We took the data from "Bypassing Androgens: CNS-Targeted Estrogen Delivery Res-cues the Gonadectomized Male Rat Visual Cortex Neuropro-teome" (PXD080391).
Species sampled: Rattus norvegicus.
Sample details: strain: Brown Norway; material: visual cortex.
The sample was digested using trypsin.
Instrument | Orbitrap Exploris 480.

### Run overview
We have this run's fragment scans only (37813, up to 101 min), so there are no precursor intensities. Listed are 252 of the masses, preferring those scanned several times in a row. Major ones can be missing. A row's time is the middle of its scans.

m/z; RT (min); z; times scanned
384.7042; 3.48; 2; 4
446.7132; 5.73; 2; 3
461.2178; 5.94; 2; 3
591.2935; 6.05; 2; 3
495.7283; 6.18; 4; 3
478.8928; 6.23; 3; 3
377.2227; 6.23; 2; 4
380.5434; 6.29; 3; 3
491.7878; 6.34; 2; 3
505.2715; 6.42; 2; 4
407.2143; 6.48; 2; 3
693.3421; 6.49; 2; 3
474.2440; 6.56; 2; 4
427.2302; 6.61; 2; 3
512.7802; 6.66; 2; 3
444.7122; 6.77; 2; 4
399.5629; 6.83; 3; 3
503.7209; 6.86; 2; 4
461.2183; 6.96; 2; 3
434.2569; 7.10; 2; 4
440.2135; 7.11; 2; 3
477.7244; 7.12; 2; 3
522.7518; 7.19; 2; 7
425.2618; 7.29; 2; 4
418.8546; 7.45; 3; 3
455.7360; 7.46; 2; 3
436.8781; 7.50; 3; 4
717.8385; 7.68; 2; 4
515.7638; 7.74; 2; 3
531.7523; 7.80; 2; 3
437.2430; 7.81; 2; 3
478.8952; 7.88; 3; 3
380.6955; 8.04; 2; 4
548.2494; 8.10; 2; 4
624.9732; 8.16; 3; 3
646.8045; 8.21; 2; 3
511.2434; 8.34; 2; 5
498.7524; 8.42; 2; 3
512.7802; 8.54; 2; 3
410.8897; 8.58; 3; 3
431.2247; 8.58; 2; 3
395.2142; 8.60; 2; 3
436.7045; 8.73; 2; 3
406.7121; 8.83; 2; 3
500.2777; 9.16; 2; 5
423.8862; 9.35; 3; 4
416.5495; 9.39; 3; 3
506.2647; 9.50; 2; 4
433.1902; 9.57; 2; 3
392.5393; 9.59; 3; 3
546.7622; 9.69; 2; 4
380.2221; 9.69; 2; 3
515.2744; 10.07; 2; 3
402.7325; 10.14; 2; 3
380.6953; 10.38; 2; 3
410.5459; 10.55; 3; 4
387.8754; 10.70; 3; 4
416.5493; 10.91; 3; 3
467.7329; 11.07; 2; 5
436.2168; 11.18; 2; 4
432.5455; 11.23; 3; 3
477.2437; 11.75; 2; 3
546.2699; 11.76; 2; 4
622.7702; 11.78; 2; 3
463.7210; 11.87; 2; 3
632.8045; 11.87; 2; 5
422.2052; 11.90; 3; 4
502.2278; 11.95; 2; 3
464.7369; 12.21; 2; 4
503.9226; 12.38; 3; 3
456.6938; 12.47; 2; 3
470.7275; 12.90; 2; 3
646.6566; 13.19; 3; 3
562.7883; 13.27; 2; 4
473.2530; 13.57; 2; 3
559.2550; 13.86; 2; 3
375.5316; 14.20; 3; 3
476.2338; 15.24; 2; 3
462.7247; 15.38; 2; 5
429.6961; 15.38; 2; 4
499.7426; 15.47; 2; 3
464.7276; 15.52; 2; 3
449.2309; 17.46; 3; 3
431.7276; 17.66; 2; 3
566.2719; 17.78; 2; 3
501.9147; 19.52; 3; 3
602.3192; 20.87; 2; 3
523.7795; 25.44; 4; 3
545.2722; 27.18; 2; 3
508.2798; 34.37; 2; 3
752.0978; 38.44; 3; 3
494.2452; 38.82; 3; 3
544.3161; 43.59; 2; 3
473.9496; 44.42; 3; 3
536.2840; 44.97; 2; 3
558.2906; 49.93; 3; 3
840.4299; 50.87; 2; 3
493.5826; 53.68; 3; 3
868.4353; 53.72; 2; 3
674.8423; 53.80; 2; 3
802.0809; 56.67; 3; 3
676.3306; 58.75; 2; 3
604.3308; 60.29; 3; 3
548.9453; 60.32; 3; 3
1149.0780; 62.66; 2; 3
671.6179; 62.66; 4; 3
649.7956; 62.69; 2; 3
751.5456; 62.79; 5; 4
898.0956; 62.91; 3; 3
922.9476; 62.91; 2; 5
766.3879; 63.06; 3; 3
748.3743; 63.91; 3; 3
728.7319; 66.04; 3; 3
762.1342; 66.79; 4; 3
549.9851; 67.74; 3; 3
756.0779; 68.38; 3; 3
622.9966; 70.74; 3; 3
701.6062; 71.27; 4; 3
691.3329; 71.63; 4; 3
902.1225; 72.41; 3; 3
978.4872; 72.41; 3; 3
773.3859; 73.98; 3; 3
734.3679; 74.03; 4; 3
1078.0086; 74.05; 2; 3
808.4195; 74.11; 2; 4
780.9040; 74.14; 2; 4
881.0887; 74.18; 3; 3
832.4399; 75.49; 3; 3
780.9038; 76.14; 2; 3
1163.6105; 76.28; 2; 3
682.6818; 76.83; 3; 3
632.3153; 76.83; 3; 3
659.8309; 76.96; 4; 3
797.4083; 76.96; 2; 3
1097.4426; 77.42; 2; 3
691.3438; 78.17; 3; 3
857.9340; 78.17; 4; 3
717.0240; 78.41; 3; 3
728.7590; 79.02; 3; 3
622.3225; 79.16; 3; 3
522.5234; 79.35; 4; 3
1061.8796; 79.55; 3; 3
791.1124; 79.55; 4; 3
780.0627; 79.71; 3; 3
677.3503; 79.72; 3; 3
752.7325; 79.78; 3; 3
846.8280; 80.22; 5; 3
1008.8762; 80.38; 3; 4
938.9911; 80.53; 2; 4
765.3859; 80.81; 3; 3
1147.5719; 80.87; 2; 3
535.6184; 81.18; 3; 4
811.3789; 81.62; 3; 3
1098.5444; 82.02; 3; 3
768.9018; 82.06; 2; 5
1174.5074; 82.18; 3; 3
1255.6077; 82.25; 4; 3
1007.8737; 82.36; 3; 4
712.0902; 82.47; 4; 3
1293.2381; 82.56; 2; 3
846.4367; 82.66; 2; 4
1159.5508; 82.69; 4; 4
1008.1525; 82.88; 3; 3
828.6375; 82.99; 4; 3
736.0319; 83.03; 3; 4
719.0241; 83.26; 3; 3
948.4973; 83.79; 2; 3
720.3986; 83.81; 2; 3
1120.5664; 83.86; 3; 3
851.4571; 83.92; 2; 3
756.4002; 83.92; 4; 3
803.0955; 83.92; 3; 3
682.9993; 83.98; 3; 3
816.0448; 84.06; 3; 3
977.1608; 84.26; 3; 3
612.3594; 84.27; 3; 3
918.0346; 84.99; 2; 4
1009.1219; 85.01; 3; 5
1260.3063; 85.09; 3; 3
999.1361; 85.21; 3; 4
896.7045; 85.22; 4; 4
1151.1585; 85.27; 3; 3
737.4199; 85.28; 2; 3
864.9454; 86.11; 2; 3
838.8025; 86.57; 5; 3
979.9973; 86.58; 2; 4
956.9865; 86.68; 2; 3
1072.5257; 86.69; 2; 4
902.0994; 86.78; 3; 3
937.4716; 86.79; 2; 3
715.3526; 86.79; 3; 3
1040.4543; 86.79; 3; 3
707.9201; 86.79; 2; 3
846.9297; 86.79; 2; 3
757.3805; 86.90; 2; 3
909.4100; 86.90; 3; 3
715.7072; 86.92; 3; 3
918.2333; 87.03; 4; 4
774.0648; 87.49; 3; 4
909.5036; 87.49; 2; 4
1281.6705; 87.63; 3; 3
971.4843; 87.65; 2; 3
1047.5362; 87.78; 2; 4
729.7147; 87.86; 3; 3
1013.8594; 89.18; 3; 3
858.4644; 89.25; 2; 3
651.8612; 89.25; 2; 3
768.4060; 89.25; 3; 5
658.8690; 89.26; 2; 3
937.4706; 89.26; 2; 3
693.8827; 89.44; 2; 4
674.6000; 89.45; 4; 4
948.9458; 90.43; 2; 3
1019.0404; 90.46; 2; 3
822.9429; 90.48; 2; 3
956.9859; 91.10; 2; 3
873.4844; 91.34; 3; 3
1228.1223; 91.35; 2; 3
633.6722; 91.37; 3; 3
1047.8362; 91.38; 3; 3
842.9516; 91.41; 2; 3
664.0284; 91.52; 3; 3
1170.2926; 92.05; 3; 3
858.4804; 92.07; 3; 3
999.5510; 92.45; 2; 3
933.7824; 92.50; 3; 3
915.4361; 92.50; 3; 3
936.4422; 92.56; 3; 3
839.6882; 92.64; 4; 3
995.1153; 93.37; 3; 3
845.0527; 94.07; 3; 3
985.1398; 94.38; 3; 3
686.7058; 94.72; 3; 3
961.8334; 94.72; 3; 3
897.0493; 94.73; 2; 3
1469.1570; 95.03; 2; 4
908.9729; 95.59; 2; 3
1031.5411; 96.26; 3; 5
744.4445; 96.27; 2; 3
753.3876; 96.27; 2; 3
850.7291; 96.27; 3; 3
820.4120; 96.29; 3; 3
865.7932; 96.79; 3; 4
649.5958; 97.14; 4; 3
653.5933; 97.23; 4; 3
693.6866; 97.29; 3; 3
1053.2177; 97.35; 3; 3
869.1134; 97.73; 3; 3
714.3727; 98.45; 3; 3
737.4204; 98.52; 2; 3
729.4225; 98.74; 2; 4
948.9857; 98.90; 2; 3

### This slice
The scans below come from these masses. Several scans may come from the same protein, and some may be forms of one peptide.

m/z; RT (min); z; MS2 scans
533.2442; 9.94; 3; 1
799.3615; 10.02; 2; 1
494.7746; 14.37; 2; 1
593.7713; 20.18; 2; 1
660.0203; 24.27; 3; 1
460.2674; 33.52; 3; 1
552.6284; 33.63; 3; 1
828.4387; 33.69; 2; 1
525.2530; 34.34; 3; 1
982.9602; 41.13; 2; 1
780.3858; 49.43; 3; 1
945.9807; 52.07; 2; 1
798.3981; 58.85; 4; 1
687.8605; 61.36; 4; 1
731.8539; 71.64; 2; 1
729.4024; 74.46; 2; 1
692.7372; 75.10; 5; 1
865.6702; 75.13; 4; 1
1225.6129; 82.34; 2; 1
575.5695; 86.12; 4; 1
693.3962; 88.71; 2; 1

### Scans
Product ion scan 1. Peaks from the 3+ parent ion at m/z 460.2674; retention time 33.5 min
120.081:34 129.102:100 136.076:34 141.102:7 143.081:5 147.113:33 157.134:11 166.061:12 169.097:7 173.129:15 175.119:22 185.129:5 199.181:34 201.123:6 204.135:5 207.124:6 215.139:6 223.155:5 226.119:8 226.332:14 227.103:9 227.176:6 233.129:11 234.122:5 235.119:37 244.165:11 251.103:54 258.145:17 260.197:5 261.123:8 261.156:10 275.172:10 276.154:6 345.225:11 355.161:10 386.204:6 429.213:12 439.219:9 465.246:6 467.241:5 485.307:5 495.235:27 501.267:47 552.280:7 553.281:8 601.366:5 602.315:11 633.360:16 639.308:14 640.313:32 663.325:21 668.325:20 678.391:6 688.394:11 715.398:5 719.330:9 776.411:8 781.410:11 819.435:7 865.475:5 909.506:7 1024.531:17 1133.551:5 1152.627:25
Matched peaks: y1 = 147.113; y2 = 276.154; y3 = 439.219; y5 = 668.325; y6 = 781.410; y7 = 909.506; y8 = 1024.531; y9 = 1152.627; y10++ = 633.360; b2 = 227.176; y1-H2O = 129.102; y2-H2O = 258.145; a2 = 199.181; internal LKDK = 485.307; immonium Y = 136.076
Candidate: LLKDKITQYEK - 0.99
Protein: Eukaryotic translation initiation factor 3 subunit J (Eif3j, A0JPM9)
Apparently also in the isolation window: PHPYPALTPEQK (3+), giving b2 = 235.119; y2 = 275.172; b4 = 495.235; y4 = 501.267; y5 = 602.315; b6 = 663.325; y6 = 715.398; b7 = 776.411

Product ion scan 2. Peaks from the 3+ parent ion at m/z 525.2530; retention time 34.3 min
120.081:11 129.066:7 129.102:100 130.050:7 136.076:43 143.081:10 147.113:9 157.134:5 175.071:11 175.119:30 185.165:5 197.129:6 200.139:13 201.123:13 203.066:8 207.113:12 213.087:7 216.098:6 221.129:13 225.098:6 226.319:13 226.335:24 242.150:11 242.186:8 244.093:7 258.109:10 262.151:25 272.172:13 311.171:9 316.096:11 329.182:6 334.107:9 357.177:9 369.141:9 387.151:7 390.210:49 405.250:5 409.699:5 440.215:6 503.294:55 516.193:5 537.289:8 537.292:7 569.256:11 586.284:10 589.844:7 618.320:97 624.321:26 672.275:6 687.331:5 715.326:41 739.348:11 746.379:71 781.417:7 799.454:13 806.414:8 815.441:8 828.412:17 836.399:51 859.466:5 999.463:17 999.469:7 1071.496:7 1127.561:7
Matched peaks: y1 = 175.119; y2 = 272.172; y4 = 537.289; y5 = 624.321; y6 = 739.348; y7 = 836.399; y8 = 999.463; y9 = 1127.561; b2 = 203.066; b3 = 334.107; b3-H2O = 316.096; a2 = 175.071; internal LKY = 405.250; immonium Y = 136.076
Candidate: DSMLKYPDSHQPR - 0.99
Protein: HCLS1-associated protein X-1 (Hax1, Q7TSE9)
Apparently also in the isolation window: AKEEQELQDIQSR (3+), giving b2 = 200.139; y2 = 262.151; b3 = 329.182; y3 = 390.210; y4 = 503.294; b5 = 586.284; y5 = 618.320; b6 = 715.326; y6 = 746.379; b7 = 828.412; y7 = 859.466; b9 = 1071.496

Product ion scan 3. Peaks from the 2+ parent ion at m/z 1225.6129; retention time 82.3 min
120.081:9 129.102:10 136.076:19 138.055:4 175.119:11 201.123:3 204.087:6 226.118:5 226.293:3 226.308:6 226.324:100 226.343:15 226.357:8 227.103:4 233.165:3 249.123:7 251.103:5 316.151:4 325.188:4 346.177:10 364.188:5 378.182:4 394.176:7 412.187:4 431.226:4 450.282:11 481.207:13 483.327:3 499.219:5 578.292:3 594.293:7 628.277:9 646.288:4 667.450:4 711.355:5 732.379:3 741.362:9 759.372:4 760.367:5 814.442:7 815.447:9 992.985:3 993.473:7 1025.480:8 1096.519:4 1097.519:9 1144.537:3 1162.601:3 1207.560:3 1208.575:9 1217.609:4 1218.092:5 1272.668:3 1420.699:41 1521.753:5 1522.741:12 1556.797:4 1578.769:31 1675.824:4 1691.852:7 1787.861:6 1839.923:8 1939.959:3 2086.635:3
Matched peaks: y1 = 175.119; y3 = 450.282; y8 = 1025.480; y9 = 1096.519; y12 = 1420.699; y13 = 1521.753; y14 = 1578.769; y15 = 1691.852; y17 = 1939.959; b2 = 201.123; b3 = 364.188; b6 = 759.372; y10-NH3 = 1207.560; b3-H2O = 346.177; b5-H2O = 594.293; b6-H2O = 741.362; internal PVQ = 325.188; internal YFT-H2O = 394.176; internal YFT = 412.187; internal SYFT = 499.219; immonium F = 120.081; immonium Y = 136.076
Candidate: ISYFTFIGTPVQATNMNDFKR - 0.99
Protein: Thioredoxin-like protein 1 (Txnl1, Q920J4)

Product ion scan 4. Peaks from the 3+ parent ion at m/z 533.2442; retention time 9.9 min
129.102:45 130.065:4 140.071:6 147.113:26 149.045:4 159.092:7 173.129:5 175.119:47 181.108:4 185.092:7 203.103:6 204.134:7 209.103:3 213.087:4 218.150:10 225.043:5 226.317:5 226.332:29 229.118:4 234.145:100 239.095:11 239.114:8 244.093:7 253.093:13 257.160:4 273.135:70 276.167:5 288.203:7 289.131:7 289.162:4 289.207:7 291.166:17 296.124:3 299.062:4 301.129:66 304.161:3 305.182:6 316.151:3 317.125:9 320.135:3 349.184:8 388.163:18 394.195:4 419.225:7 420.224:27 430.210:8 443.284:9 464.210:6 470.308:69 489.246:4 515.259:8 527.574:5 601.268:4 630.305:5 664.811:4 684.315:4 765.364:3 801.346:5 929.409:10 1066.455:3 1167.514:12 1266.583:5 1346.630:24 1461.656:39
Matched peaks: y1 = 175.119; y3 = 349.184; y4 = 464.210; y5 = 601.268; y7 = 801.346; y8 = 929.409; y9 = 1066.455; y10 = 1167.514; y11 = 1266.583; y12++ = 684.315; b2-H2O = 213.087; a2 = 203.103; precursor-NH3+++ = 527.574
Candidate: ETTVTHQEAHDSSR - 0.90
Protein: HCLS1-associated protein X-1 (Hax1, Q7TSE9)

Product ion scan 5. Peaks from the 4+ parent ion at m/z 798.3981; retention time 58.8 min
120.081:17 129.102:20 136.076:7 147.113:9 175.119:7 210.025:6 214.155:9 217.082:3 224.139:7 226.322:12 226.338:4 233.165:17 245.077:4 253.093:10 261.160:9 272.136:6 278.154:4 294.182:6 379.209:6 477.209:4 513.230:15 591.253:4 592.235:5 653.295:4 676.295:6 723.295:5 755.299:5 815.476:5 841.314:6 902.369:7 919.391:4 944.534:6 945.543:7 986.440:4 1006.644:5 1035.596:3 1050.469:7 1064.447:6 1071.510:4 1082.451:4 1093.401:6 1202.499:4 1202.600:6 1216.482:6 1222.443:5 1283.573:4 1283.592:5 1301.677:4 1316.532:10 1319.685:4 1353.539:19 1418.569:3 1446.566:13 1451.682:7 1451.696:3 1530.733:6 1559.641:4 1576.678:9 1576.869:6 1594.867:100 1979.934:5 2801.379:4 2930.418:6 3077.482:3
Matched peaks: y1 = 175.119; y9 = 1071.510; y11 = 1283.592; y13 = 1451.682; y18 = 1979.934; y26 = 2801.379; y27 = 2930.418; y28 = 3077.482; b2 = 261.160; y28-NH3++ = 1530.733; a2 = 233.165; immonium F = 120.081
Candidate: IFEGVLESHAKPESSKPAPDWGSQGPFHR - 0.90
Protein: HCLS1-associated protein X-1 (Hax1, Q7TSE9)
Apparently also in the isolation window: QLHDDYFYHDEL (2+), giving b3 = 379.209; y4 = 513.230; y5 = 676.295; b7 = 919.391; b8 = 1082.451; y9 = 1216.482; y10 = 1353.539

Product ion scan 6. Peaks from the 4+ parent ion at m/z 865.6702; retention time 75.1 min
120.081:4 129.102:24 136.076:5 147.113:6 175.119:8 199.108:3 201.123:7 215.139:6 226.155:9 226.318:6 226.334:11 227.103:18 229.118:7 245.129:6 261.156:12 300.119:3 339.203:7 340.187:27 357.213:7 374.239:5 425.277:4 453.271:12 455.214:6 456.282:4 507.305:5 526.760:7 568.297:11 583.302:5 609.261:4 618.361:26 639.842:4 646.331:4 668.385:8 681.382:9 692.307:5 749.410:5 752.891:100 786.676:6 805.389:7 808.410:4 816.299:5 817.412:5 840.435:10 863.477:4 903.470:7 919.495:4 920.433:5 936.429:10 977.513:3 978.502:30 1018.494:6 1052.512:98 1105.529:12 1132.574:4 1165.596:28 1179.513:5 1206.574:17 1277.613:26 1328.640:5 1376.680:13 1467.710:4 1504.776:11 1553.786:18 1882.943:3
Matched peaks: y1 = 147.113; y2 = 261.156; y3 = 374.239; y5 = 618.361; y8 = 977.513; y11 = 1328.640; y13 = 1553.786; y16 = 1882.943; b4 = 507.305; b7 = 863.477; b8 = 978.502; b10 = 1132.574; y1-H2O = 129.102; y3-NH3 = 357.213; immonium F = 120.081; immonium Y = 136.076
Candidate: IKQHLENDPGSNEDTDIPKGYMDLMPFINK - 0.90
Protein: Thioredoxin-like protein 1 (Txnl1, Q920J4)

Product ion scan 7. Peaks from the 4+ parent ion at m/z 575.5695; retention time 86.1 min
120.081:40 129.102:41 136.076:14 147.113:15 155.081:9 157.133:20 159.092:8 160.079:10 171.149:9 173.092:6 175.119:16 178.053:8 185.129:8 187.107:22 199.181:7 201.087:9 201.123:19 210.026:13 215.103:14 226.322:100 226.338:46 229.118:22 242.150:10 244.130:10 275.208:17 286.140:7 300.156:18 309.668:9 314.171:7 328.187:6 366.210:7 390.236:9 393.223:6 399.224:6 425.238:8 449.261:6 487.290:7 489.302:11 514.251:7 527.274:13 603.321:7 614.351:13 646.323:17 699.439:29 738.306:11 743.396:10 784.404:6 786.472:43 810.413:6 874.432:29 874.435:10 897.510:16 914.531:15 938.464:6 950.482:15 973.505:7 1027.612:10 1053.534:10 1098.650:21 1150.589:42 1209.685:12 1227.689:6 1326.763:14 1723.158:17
Matched peaks: y1 = 147.113; y2 = 275.208; y3 = 390.236; y4 = 489.302; y6 = 699.439; y7 = 786.472; y8 = 914.531; y9 = 1027.612; y10 = 1098.650; y11 = 1227.689; y11++ = 614.351; y12 = 1326.763; b6 = 646.323; b8 = 874.435; b9 = 973.505; y1-H2O = 129.102; y3-NH3++ = 187.107; y8-NH3 = 897.510; y8-NH3++ = 449.261; y11-H2O = 1209.685; internal DGL = 286.140; internal VEA = 300.156; internal DVV = 314.171; internal LDV = 328.187; internal DGLL = 399.224; internal PLVD = 425.238
Candidate: MTKDGLLDVVEALQSPLVDKK - 0.99
Protein: Acyl-coenzyme A thioesterase 2, mitochondrial (Acot2, O55171)

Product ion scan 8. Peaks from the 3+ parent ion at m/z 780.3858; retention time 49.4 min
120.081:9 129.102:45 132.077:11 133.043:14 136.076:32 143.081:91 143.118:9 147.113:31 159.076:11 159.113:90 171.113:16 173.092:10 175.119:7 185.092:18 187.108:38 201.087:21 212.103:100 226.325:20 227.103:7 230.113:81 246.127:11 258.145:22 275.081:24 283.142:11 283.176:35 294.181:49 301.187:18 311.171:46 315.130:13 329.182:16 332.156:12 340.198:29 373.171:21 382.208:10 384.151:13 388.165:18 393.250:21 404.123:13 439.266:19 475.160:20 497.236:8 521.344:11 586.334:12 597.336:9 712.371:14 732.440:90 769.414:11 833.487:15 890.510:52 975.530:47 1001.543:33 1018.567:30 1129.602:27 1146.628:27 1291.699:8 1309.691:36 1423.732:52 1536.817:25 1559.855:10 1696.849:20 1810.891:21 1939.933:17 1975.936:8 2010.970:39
Matched peaks: y1 = 147.113; y2 = 294.181; y3 = 393.250; y4 = 521.344; y6 = 732.440; y7 = 833.487; y8 = 890.510; y9 = 1018.567; y10 = 1146.628; y11 = 1309.691; y12 = 1423.732; y12++ = 712.371; y13 = 1536.817; y14 = 1696.849; y15 = 1810.891; y16 = 1939.933; y17 = 2010.970; b2 = 143.081; b3 = 230.113; b4 = 329.182; y1-H2O = 129.102; y9-NH3 = 1001.543; y10-NH3 = 1129.602; b3-H2O = 212.103; b4-H2O = 311.171; b5-H2O = 382.208; a4 = 301.187; internal VA-CO = 143.118; internal AS = 159.076; internal SV-CO = 159.113; internal VA = 171.113; internal AE-CO = 173.092; internal SV = 187.108; internal AE = 201.087; internal ASV = 258.145; internal NC[+57.0215] = 275.081; internal AEN = 315.130; internal PNK = 340.198; internal NC[+57.0215]I = 388.165; internal ENC[+57.0215] = 404.123; internal PNKV = 439.266; internal AENC[+57.0215] = 475.160; internal PNKVF = 586.334; immonium F = 120.081; immonium C(cam) = 133.043; immonium Y = 136.076
Candidate: AASVAENC[+57.0215]INYQQGTPNKVFK - 0.99
Protein: Latexin (Lxn, Q64361)

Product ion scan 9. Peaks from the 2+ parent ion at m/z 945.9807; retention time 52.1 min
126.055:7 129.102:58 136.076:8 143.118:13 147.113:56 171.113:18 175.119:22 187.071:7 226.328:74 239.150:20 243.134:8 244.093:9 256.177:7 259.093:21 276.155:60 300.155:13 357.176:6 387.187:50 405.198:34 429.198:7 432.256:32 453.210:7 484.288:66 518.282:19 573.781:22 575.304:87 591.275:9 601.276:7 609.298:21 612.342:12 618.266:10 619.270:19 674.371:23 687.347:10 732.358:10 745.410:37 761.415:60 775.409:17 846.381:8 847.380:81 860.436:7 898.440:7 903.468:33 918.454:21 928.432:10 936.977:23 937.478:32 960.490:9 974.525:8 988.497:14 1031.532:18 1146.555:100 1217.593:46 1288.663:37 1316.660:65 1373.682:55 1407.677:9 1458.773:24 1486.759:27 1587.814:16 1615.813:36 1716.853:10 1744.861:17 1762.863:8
Matched peaks: y1 = 147.113; y2 = 276.155; y3 = 405.198; y4 = 518.282; y5 = 575.304; y6 = 674.371; y7 = 745.410; y8 = 860.436; y10 = 988.497; y13 = 1407.677; b2 = 256.177; b4 = 484.288; b5 = 612.342; b6 = 775.409; b7 = 903.468; b8 = 960.490; b9 = 1031.532; b10 = 1146.555; b10++ = 573.781; b11 = 1217.593; b11++ = 609.298; b12 = 1316.660; b13 = 1373.682; b13++ = 687.347; b14 = 1486.759; b15 = 1615.813; b16 = 1744.861; y1-H2O = 129.102; y3-H2O = 387.187; b2-NH3 = 239.150; a12 = 1288.663; a14 = 1458.773; a15 = 1587.814; a16 = 1716.853; precursor-H2O++ = 936.977; internal AV-CO = 143.118; internal AV = 171.113; internal AD = 187.071; internal LE = 243.134; internal DQ = 244.093; internal EE = 259.093; internal GLE = 300.155; internal IDQ = 357.176; internal GLEE = 429.198; immonium Y = 136.076; precursor-H2O++ M+1 = 937.478
Candidate: VRIDQYQGADAVGLEEK - 0.99
Protein: Thioredoxin-like protein 1 (Txnl1, Q920J4)

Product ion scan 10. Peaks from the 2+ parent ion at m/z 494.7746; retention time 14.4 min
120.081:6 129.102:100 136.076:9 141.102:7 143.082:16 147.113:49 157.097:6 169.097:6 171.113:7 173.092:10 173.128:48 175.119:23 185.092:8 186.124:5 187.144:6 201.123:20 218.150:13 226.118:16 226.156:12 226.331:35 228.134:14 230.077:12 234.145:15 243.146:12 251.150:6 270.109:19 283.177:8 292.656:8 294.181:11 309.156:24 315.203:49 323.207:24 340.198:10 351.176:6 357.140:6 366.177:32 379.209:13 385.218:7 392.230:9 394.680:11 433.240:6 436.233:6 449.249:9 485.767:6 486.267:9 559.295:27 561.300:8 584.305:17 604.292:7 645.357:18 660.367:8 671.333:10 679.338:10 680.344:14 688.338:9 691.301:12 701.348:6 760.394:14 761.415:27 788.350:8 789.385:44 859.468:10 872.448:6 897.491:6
Matched peaks: y1 = 147.113; y2 = 234.145; y4 = 433.240; y5 = 561.300; y6 = 660.367; y7 = 761.415; b2 = 228.134; y1-H2O = 129.102; y8-NH3 = 872.448; y8-H2O++ = 436.233; precursor-H2O++ = 485.767
Candidate: VQTVQQASK - 0.99
Protein: Latexin (Lxn, Q64361)
Apparently also in the isolation window: AANKTPPKSPGDPAK (3+), giving b2 = 143.082; y2 = 218.150; y3 = 315.203; b4 = 385.218; b5 = 486.267; y6 = 584.305; y7 = 671.333

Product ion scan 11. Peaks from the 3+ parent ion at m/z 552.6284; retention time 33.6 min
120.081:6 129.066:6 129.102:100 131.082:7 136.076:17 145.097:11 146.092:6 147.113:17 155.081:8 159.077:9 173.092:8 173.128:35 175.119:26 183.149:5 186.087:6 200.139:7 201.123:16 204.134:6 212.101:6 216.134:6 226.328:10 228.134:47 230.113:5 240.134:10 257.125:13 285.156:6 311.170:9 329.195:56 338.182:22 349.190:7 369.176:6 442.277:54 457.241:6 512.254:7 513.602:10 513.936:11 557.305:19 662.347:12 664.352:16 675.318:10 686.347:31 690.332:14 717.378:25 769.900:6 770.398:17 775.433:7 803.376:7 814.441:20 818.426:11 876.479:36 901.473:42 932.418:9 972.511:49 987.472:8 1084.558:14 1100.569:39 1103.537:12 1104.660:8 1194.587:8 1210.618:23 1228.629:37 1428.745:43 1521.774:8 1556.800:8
Relative to scan 10, this peptide measures about 667.33 Da heavier. Recurring here: that scan's b2. Moved by the same mass: that scan's y1 to 814.441 (y7 here), y2 to 901.473 (y8 here), y4 to 1100.569 (y10 here), y5 to 1228.629 (y11 here), y7 to 1428.745 (y13 here).
Matched peaks: y1 = 175.119; y3 = 329.195; y4 = 442.277; y5 = 557.305; y6 = 686.347; y7 = 814.441; y8 = 901.473; y9 = 972.511; y10 = 1100.569; y11 = 1228.629; y13 = 1428.745; y14 = 1556.800; b2 = 228.134; b12++ = 664.352; y11-H2O = 1210.618; y14-H2O++ = 769.900; y14-NH3++ = 770.398; b3-H2O = 311.170; a2 = 200.139; internal AS-CO = 131.082; internal PG = 155.081; internal AS = 159.077; internal TV-CO = 173.128; internal TV = 201.123; internal QT-H2O = 212.101; internal SK = 216.134; internal QT = 230.113; internal QQ = 257.125; internal QTVQ = 457.241
Candidate: VQTVQQASKEDIPGR - 0.99
Protein: Latexin (Lxn, Q64361)
Apparently also in the isolation window: ATEQYYAMK (2+), giving y1 = 147.113; b2 = 173.092; y3 = 349.190; y4 = 512.254; y5 = 675.318; y6 = 803.376; y7 = 932.418

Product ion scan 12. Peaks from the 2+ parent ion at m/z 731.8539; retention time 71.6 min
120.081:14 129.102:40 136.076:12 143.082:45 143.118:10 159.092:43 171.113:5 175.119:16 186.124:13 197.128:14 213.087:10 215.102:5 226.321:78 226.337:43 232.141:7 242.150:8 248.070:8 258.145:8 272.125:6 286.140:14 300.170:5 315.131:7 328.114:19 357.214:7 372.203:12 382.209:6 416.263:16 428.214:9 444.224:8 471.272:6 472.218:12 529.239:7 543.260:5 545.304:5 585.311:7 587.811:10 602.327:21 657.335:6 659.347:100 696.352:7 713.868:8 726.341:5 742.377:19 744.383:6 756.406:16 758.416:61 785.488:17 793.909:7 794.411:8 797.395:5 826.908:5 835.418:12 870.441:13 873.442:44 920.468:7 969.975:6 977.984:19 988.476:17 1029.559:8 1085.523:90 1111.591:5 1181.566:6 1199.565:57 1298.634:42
Matched peaks: y1 = 175.119; y7 = 785.488; y9 = 1029.559; b2 = 248.070; immonium W = 159.092
Candidate: SC[+57.0215]WDEPLSITVR - 0.90
Protein: Acyl-coenzyme A thioesterase 2, mitochondrial (Acot2, O55171) (or a close relative)

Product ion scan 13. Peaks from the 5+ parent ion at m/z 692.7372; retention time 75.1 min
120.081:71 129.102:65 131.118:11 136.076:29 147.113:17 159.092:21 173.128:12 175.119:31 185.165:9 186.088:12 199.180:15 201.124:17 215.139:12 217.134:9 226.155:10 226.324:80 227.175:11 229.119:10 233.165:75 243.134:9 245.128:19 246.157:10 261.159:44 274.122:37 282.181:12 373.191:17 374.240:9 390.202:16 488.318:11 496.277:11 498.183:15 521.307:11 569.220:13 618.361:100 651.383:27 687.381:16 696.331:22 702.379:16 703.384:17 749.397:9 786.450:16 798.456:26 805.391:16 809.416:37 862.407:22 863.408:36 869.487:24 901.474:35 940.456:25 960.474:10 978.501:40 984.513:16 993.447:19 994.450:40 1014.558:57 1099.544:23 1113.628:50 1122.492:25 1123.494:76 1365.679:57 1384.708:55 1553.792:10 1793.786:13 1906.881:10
Same neutral mass as scan 6, at another charge and at about the same time. Shared peaks include scan 6's b8, y1, y2, y3, y5 and y13.
Matched peaks: y1 = 147.113; y2 = 261.159; y3 = 374.240; y4 = 521.307; y5 = 618.361; y6 = 749.397; y13 = 1553.792; b8 = 978.501; b16 = 1793.786; b17 = 1906.881; y1-H2O = 129.102; immonium F = 120.081; immonium Y = 136.076
Candidate: IKQHLENDPGSNEDTDIPKGYMDLMPFINK - 0.90
Protein: Thioredoxin-like protein 1 (Txnl1, Q920J4)
Apparently also in the isolation window: FLEMC[+57.0215]DDLLAR (2+), giving y1 = 175.119; y2 = 246.157; b3 = 390.202; y6 = 702.379; y7 = 862.407; y8 = 993.447; y9 = 1122.492

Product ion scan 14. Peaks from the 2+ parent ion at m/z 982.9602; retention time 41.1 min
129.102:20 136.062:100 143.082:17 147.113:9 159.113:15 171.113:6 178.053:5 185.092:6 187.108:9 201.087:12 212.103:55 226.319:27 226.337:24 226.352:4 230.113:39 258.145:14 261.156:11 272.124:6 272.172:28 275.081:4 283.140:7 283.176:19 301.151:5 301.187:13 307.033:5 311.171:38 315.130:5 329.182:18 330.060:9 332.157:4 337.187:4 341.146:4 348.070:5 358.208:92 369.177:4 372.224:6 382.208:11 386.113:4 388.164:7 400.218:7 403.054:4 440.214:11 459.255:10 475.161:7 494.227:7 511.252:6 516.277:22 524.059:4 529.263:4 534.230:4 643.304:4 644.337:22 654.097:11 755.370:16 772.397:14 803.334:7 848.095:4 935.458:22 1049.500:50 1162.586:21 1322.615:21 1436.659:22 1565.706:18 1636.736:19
Compared with scan 8, this peptide measures about 374.23 Da lighter. Recurring here: that scan's b2, b3, b4 and y1. Shifted by that mass: that scan's y6 to 358.208 (y3 here), y7 to 459.255 (y4 here), y8 to 516.277 (y5 here), y9 to 644.337 (y6 here), y10 to 772.397 (y7 here).
Matched peaks: y1 = 147.113; y2 = 261.156; y3 = 358.208; y4 = 459.255; y5 = 516.277; y6 = 644.337; y7 = 772.397; y8 = 935.458; y9 = 1049.500; y10 = 1162.586; y11 = 1322.615; y12 = 1436.659; y13 = 1565.706; y14 = 1636.736; b2 = 143.082; b3 = 230.113; b4 = 329.182; b5 = 400.218; b6 = 529.263; b7 = 643.304; b8 = 803.334; y1-H2O = 129.102; y7-NH3 = 755.370; b3-H2O = 212.103; b4-H2O = 311.171; b5-H2O = 382.208; b6-H2O = 511.252; a4 = 301.187; a5 = 372.224; internal SV-CO = 159.113; internal VA = 171.113; internal SV = 187.108; internal AE = 201.087; internal ASV = 258.145; internal NC[+57.0215] = 275.081; internal AEN = 315.130; internal NC[+57.0215]I = 388.164; internal AENC[+57.0215] = 475.161; internal NYQQ = 534.230
Candidate: AASVAENC[+57.0215]INYQQGTPNK - 0.99
Protein: Latexin (Lxn, Q64361)

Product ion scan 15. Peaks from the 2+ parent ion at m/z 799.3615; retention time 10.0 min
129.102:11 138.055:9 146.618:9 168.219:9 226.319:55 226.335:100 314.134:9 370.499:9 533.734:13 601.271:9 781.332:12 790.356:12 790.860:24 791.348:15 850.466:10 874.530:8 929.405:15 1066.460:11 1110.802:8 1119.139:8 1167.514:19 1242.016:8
Same neutral mass as scan 4, at another charge and at about the same time. The peaks in common include that scan's y5, y8, y9 and y10.
Matched peaks: y5 = 601.271; y8 = 929.405; y9 = 1066.460; y9++ = 533.734; y10 = 1167.514; b3-H2O = 314.134; precursor-H2O++ = 790.356; precursor-NH3++ = 790.860
Candidate: ETTVTHQEAHDSSR - 0.90
Protein: HCLS1-associated protein X-1 (Hax1, Q7TSE9)

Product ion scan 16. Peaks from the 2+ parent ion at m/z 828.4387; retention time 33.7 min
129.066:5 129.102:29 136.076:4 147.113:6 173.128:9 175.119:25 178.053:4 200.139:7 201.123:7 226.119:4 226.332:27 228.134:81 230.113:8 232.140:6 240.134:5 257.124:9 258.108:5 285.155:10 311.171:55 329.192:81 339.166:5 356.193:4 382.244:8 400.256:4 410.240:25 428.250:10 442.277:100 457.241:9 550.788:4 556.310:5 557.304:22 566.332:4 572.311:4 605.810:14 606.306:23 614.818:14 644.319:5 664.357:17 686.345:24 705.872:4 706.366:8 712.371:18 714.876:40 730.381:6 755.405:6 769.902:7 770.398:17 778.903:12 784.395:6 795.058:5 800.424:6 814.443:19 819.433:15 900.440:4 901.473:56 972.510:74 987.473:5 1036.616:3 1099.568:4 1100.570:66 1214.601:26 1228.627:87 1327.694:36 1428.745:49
The same neutral mass as scan 11, in a different charge state and at about the same time. Shared peaks include scan 11's y5, y6, y7, y8, y9, y10, y11 and y13.
Matched peaks: y1 = 175.119; y2 = 232.140; y3 = 329.192; y4 = 442.277; y5 = 557.304; y6 = 686.345; y7 = 814.443; y8 = 901.473; y9 = 972.510; y10 = 1100.570; y10++ = 550.788; y11 = 1228.627; y11++ = 614.818; y13 = 1428.745; y13++ = 714.876; y14++ = 778.903; b2 = 228.134; b4 = 428.250; b5 = 556.310; b7 = 755.405; b10 = 1099.568; b11 = 1214.601; b12 = 1327.694; y11-H2O++ = 605.810; y11-NH3++ = 606.306; y13-H2O++ = 705.872; y13-NH3++ = 706.366; y14-H2O++ = 769.902; y14-NH3++ = 770.398; b3-H2O = 311.171; b4-H2O = 410.240; a2 = 200.139; a4 = 400.256; precursor-H2O++ = 819.433; internal TV-CO = 173.128; internal TV = 201.123; internal QT = 230.113; internal QQ = 257.124; internal VQQ = 356.193; internal QTVQ = 457.241
Candidate: VQTVQQASKEDIPGR - 0.99
Protein: Latexin (Lxn, Q64361)

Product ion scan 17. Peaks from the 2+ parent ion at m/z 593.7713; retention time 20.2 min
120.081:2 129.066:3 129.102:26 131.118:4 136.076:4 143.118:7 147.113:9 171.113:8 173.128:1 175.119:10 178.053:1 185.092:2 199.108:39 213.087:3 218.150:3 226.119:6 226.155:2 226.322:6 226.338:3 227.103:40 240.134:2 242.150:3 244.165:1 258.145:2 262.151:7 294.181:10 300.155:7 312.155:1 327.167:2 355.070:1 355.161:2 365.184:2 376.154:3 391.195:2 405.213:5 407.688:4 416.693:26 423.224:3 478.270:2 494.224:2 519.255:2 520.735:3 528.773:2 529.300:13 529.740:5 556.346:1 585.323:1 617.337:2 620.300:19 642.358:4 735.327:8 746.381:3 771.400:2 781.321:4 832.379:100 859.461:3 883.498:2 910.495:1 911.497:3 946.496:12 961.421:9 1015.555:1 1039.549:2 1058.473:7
Matched peaks: y1 = 175.119; y2 = 262.151; y3 = 391.195; y4 = 519.255; y5 = 620.300; y6 = 735.327; y7 = 832.379; y7++ = 416.693; y8 = 961.421; y9 = 1058.473; y9++ = 529.740; b2 = 129.066; b3 = 226.119; b4 = 355.161; y7-H2O++ = 407.688; y9-H2O++ = 520.735; a4 = 327.167; internal PD-CO = 185.092; internal PE-CO = 199.108; internal PD = 213.087; internal PE = 227.103
Candidate: GAPEPDTQESR - 0.99
Protein: NAD-dependent protein deacylase sirtuin-5, mitochondrial (Sirt5, Q68FX9)

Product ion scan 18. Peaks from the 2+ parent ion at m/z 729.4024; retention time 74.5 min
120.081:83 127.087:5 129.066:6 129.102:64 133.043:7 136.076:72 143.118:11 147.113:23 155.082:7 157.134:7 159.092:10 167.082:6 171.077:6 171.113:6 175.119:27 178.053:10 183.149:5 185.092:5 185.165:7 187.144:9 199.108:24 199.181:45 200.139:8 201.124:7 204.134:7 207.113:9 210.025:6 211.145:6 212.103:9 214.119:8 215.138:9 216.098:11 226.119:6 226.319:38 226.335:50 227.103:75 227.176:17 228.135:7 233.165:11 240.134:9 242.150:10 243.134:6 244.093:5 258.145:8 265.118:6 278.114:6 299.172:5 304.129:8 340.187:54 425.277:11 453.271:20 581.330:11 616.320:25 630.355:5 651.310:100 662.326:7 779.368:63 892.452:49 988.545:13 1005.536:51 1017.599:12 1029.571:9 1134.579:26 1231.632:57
Matched peaks: y1 = 175.119; y5 = 651.310; y6 = 779.368; y7 = 892.452; y8 = 1005.536; y9 = 1134.579; y10 = 1231.632; y10++ = 616.320; b2 = 227.176; b4 = 453.271; a2 = 199.181; a4 = 425.277; internal LP-CO = 183.149; internal PE-CO = 199.108; internal LP = 211.145; internal EL-CO = 215.138; internal QP = 226.119; internal PE = 227.103; internal LQ = 242.150; internal EL = 243.134; internal LPE = 340.187; internal PELLQ = 581.330; immonium Y = 136.076
Candidate: LLPELLQPYSER - 0.99
Protein: Bifunctional coenzyme A synthase (Coasy, Q5XIA5)

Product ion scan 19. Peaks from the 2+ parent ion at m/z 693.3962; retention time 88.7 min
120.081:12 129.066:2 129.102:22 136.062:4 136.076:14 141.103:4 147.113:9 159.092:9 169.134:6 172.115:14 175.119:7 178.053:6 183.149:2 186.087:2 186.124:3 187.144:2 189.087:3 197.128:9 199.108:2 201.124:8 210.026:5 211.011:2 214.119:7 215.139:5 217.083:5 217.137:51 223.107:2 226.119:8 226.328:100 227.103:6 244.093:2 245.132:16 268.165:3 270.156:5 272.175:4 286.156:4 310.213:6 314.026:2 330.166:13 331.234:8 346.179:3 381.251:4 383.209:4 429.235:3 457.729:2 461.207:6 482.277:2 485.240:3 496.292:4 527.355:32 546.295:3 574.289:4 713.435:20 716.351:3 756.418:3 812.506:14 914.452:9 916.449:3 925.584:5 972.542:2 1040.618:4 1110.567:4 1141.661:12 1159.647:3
Matched peaks: y1 = 147.113; y3 = 331.234; y5 = 527.355; y6 = 713.435; y7 = 812.506; y8 = 925.584; y9 = 1040.618; y10 = 1141.661; b2 = 245.132; b3 = 346.179; b4 = 461.207; b5 = 574.289; y1-H2O = 129.102; y2-NH3 = 201.124; a2 = 217.137; a5 = 546.295; internal PVI = 310.213; internal LTD = 330.166; internal PVIA = 381.251; internal VWP = 383.209; internal TDIV = 429.235; internal VWPV = 482.277; internal IVWP = 496.292; immonium W = 159.092
Candidate: MLTDIVWPVIAK - 0.99
Protein: Bifunctional coenzyme A synthase (Coasy, Q5XIA5)

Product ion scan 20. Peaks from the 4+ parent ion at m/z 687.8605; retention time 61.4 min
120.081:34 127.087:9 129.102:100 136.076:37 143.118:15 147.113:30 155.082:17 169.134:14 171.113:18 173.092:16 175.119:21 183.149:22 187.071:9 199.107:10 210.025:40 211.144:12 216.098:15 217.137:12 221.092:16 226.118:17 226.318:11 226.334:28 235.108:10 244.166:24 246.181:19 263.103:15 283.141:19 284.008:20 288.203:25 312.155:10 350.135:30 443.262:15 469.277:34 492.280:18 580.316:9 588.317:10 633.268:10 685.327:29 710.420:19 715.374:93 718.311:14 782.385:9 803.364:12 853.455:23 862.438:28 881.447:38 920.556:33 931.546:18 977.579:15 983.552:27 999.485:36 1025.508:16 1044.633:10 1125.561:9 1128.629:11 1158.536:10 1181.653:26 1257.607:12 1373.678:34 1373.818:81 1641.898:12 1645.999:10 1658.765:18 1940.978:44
Matched peaks: y1 = 147.113; y2 = 244.166; y4 = 469.277; y6 = 710.420; y8 = 920.556; y9 = 977.579; b10 = 1158.536; b11 = 1257.607; b15 = 1658.765; y1-H2O = 129.102
Candidate: AREDKDLDSQVSQEGLGPLLQPQPK - 0.90
Protein: HCLS1-associated protein X-1 (Hax1, Q7TSE9)
Apparently also in the isolation window: YGEYFPGTGDLR (2+), giving y1 = 175.119; b2 = 221.092; y2 = 288.203; b3 = 350.135; y7 = 715.374; y8 = 862.438; y9 = 1025.508

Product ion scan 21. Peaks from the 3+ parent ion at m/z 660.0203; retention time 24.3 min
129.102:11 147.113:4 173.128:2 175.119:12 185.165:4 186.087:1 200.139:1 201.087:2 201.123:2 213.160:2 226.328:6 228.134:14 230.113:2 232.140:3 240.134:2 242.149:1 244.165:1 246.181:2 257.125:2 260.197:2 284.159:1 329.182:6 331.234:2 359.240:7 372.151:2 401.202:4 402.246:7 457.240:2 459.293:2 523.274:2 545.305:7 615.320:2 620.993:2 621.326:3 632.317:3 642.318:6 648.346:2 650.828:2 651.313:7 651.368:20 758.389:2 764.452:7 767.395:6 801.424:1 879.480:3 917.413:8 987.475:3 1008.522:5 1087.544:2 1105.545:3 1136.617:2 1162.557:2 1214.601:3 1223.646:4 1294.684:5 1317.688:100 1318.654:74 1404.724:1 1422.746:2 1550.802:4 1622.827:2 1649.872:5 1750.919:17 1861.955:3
Against scan 11, this peptide measures about 322.18 Da heavier. The peaks in common include that scan's b2. Moved by the same mass: scan 11's y3 to 651.368 (y6 here), y4 to 764.452 (y7 here), y5 to 879.480 (y8 here), y6 to 1008.522 (y9 here), y7 to 1136.617 (y10 here).
Matched peaks: y1 = 147.113; y6 = 651.368; y7 = 764.452; y8 = 879.480; y9 = 1008.522; y10 = 1136.617; y11 = 1223.646; y12 = 1294.684; y13 = 1422.746; y14 = 1550.802; y15 = 1649.872; y16 = 1750.919; b2 = 228.134; b3 = 329.182; b11 = 1214.601; y1-H2O = 129.102; y13-H2O = 1404.724; y14-NH3++ = 767.395; y17-NH3 = 1861.955; a2 = 200.139; internal QTVQ = 457.240
Candidate: VQTVQQASKEDIPGRGHK - 0.99
Protein: Latexin (Lxn, Q64361)
Apparently also in the isolation window: RMTEAAAADVQR (2+), giving y1 = 175.119; y3 = 402.246; y8 = 801.424; b9 = 917.413; y11 = 1162.557

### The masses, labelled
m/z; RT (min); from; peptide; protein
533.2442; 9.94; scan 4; ETTVTHQEAHDSSR; Hax1
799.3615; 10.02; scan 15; ETTVTHQEAHDSSR; Hax1
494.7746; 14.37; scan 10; VQTVQQASK; Lxn
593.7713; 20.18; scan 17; GAPEPDTQESR; Sirt5
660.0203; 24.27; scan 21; VQTVQQASKEDIPGRGHK; Lxn
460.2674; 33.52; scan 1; LLKDKITQYEK; Eif3j
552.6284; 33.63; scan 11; VQTVQQASKEDIPGR; Lxn
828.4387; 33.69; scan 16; VQTVQQASKEDIPGR; Lxn
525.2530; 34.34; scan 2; DSMLKYPDSHQPR; Hax1
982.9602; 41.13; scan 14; AASVAENC[+57.0215]INYQQGTPNK; Lxn
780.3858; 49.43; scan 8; AASVAENC[+57.0215]INYQQGTPNKVFK; Lxn
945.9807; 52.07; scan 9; VRIDQYQGADAVGLEEK; Txnl1
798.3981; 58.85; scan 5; IFEGVLESHAKPESSKPAPDWGSQGPFHR; Hax1
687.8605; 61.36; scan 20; AREDKDLDSQVSQEGLGPLLQPQPK; Hax1
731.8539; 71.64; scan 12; SC[+57.0215]WDEPLSITVR; Acot2 (or a close relative)
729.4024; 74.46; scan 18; LLPELLQPYSER; Coasy
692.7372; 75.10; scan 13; IKQHLENDPGSNEDTDIPKGYMDLMPFINK; Txnl1
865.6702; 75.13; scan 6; IKQHLENDPGSNEDTDIPKGYMDLMPFINK; Txnl1
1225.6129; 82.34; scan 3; ISYFTFIGTPVQATNMNDFKR; Txnl1
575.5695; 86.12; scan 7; MTKDGLLDVVEALQSPLVDKK; Acot2
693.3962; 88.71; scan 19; MLTDIVWPVIAK; Coasy

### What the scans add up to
- Scans 2, 4, 5, 15 and 20: 4 peptides of HCLS1-associated protein X-1 (Hax1, Q7TSE9). These scans cover residues 126-167, 180-204 and 236-249 of its 278 residues.
- Scans 3, 6, 9 and 13: 3 peptides of Thioredoxin-like protein 1 (Txnl1, Q920J4). These scans cover residues 86-132 and 260-280 of its 289 residues.
- Scans 7 and 12: 2 peptides of Acyl-coenzyme A thioesterase 2, mitochondrial (Acot2, O55171). These scans cover residues 54-65 and 325-345 of its 453 residues. 1 of the peptides could also come from a close relative.
- Scans 8, 10, 11, 14, 16 and 21: 5 peptides of Latexin (Lxn, Q64361). These scans cover residues 14-52 of its 223 residues.
- Scans 18 and 19: 2 peptides of Bifunctional coenzyme A synthase (Coasy, Q5XIA5). These scans cover residues 235-246 and 438-449 of its 563 residues.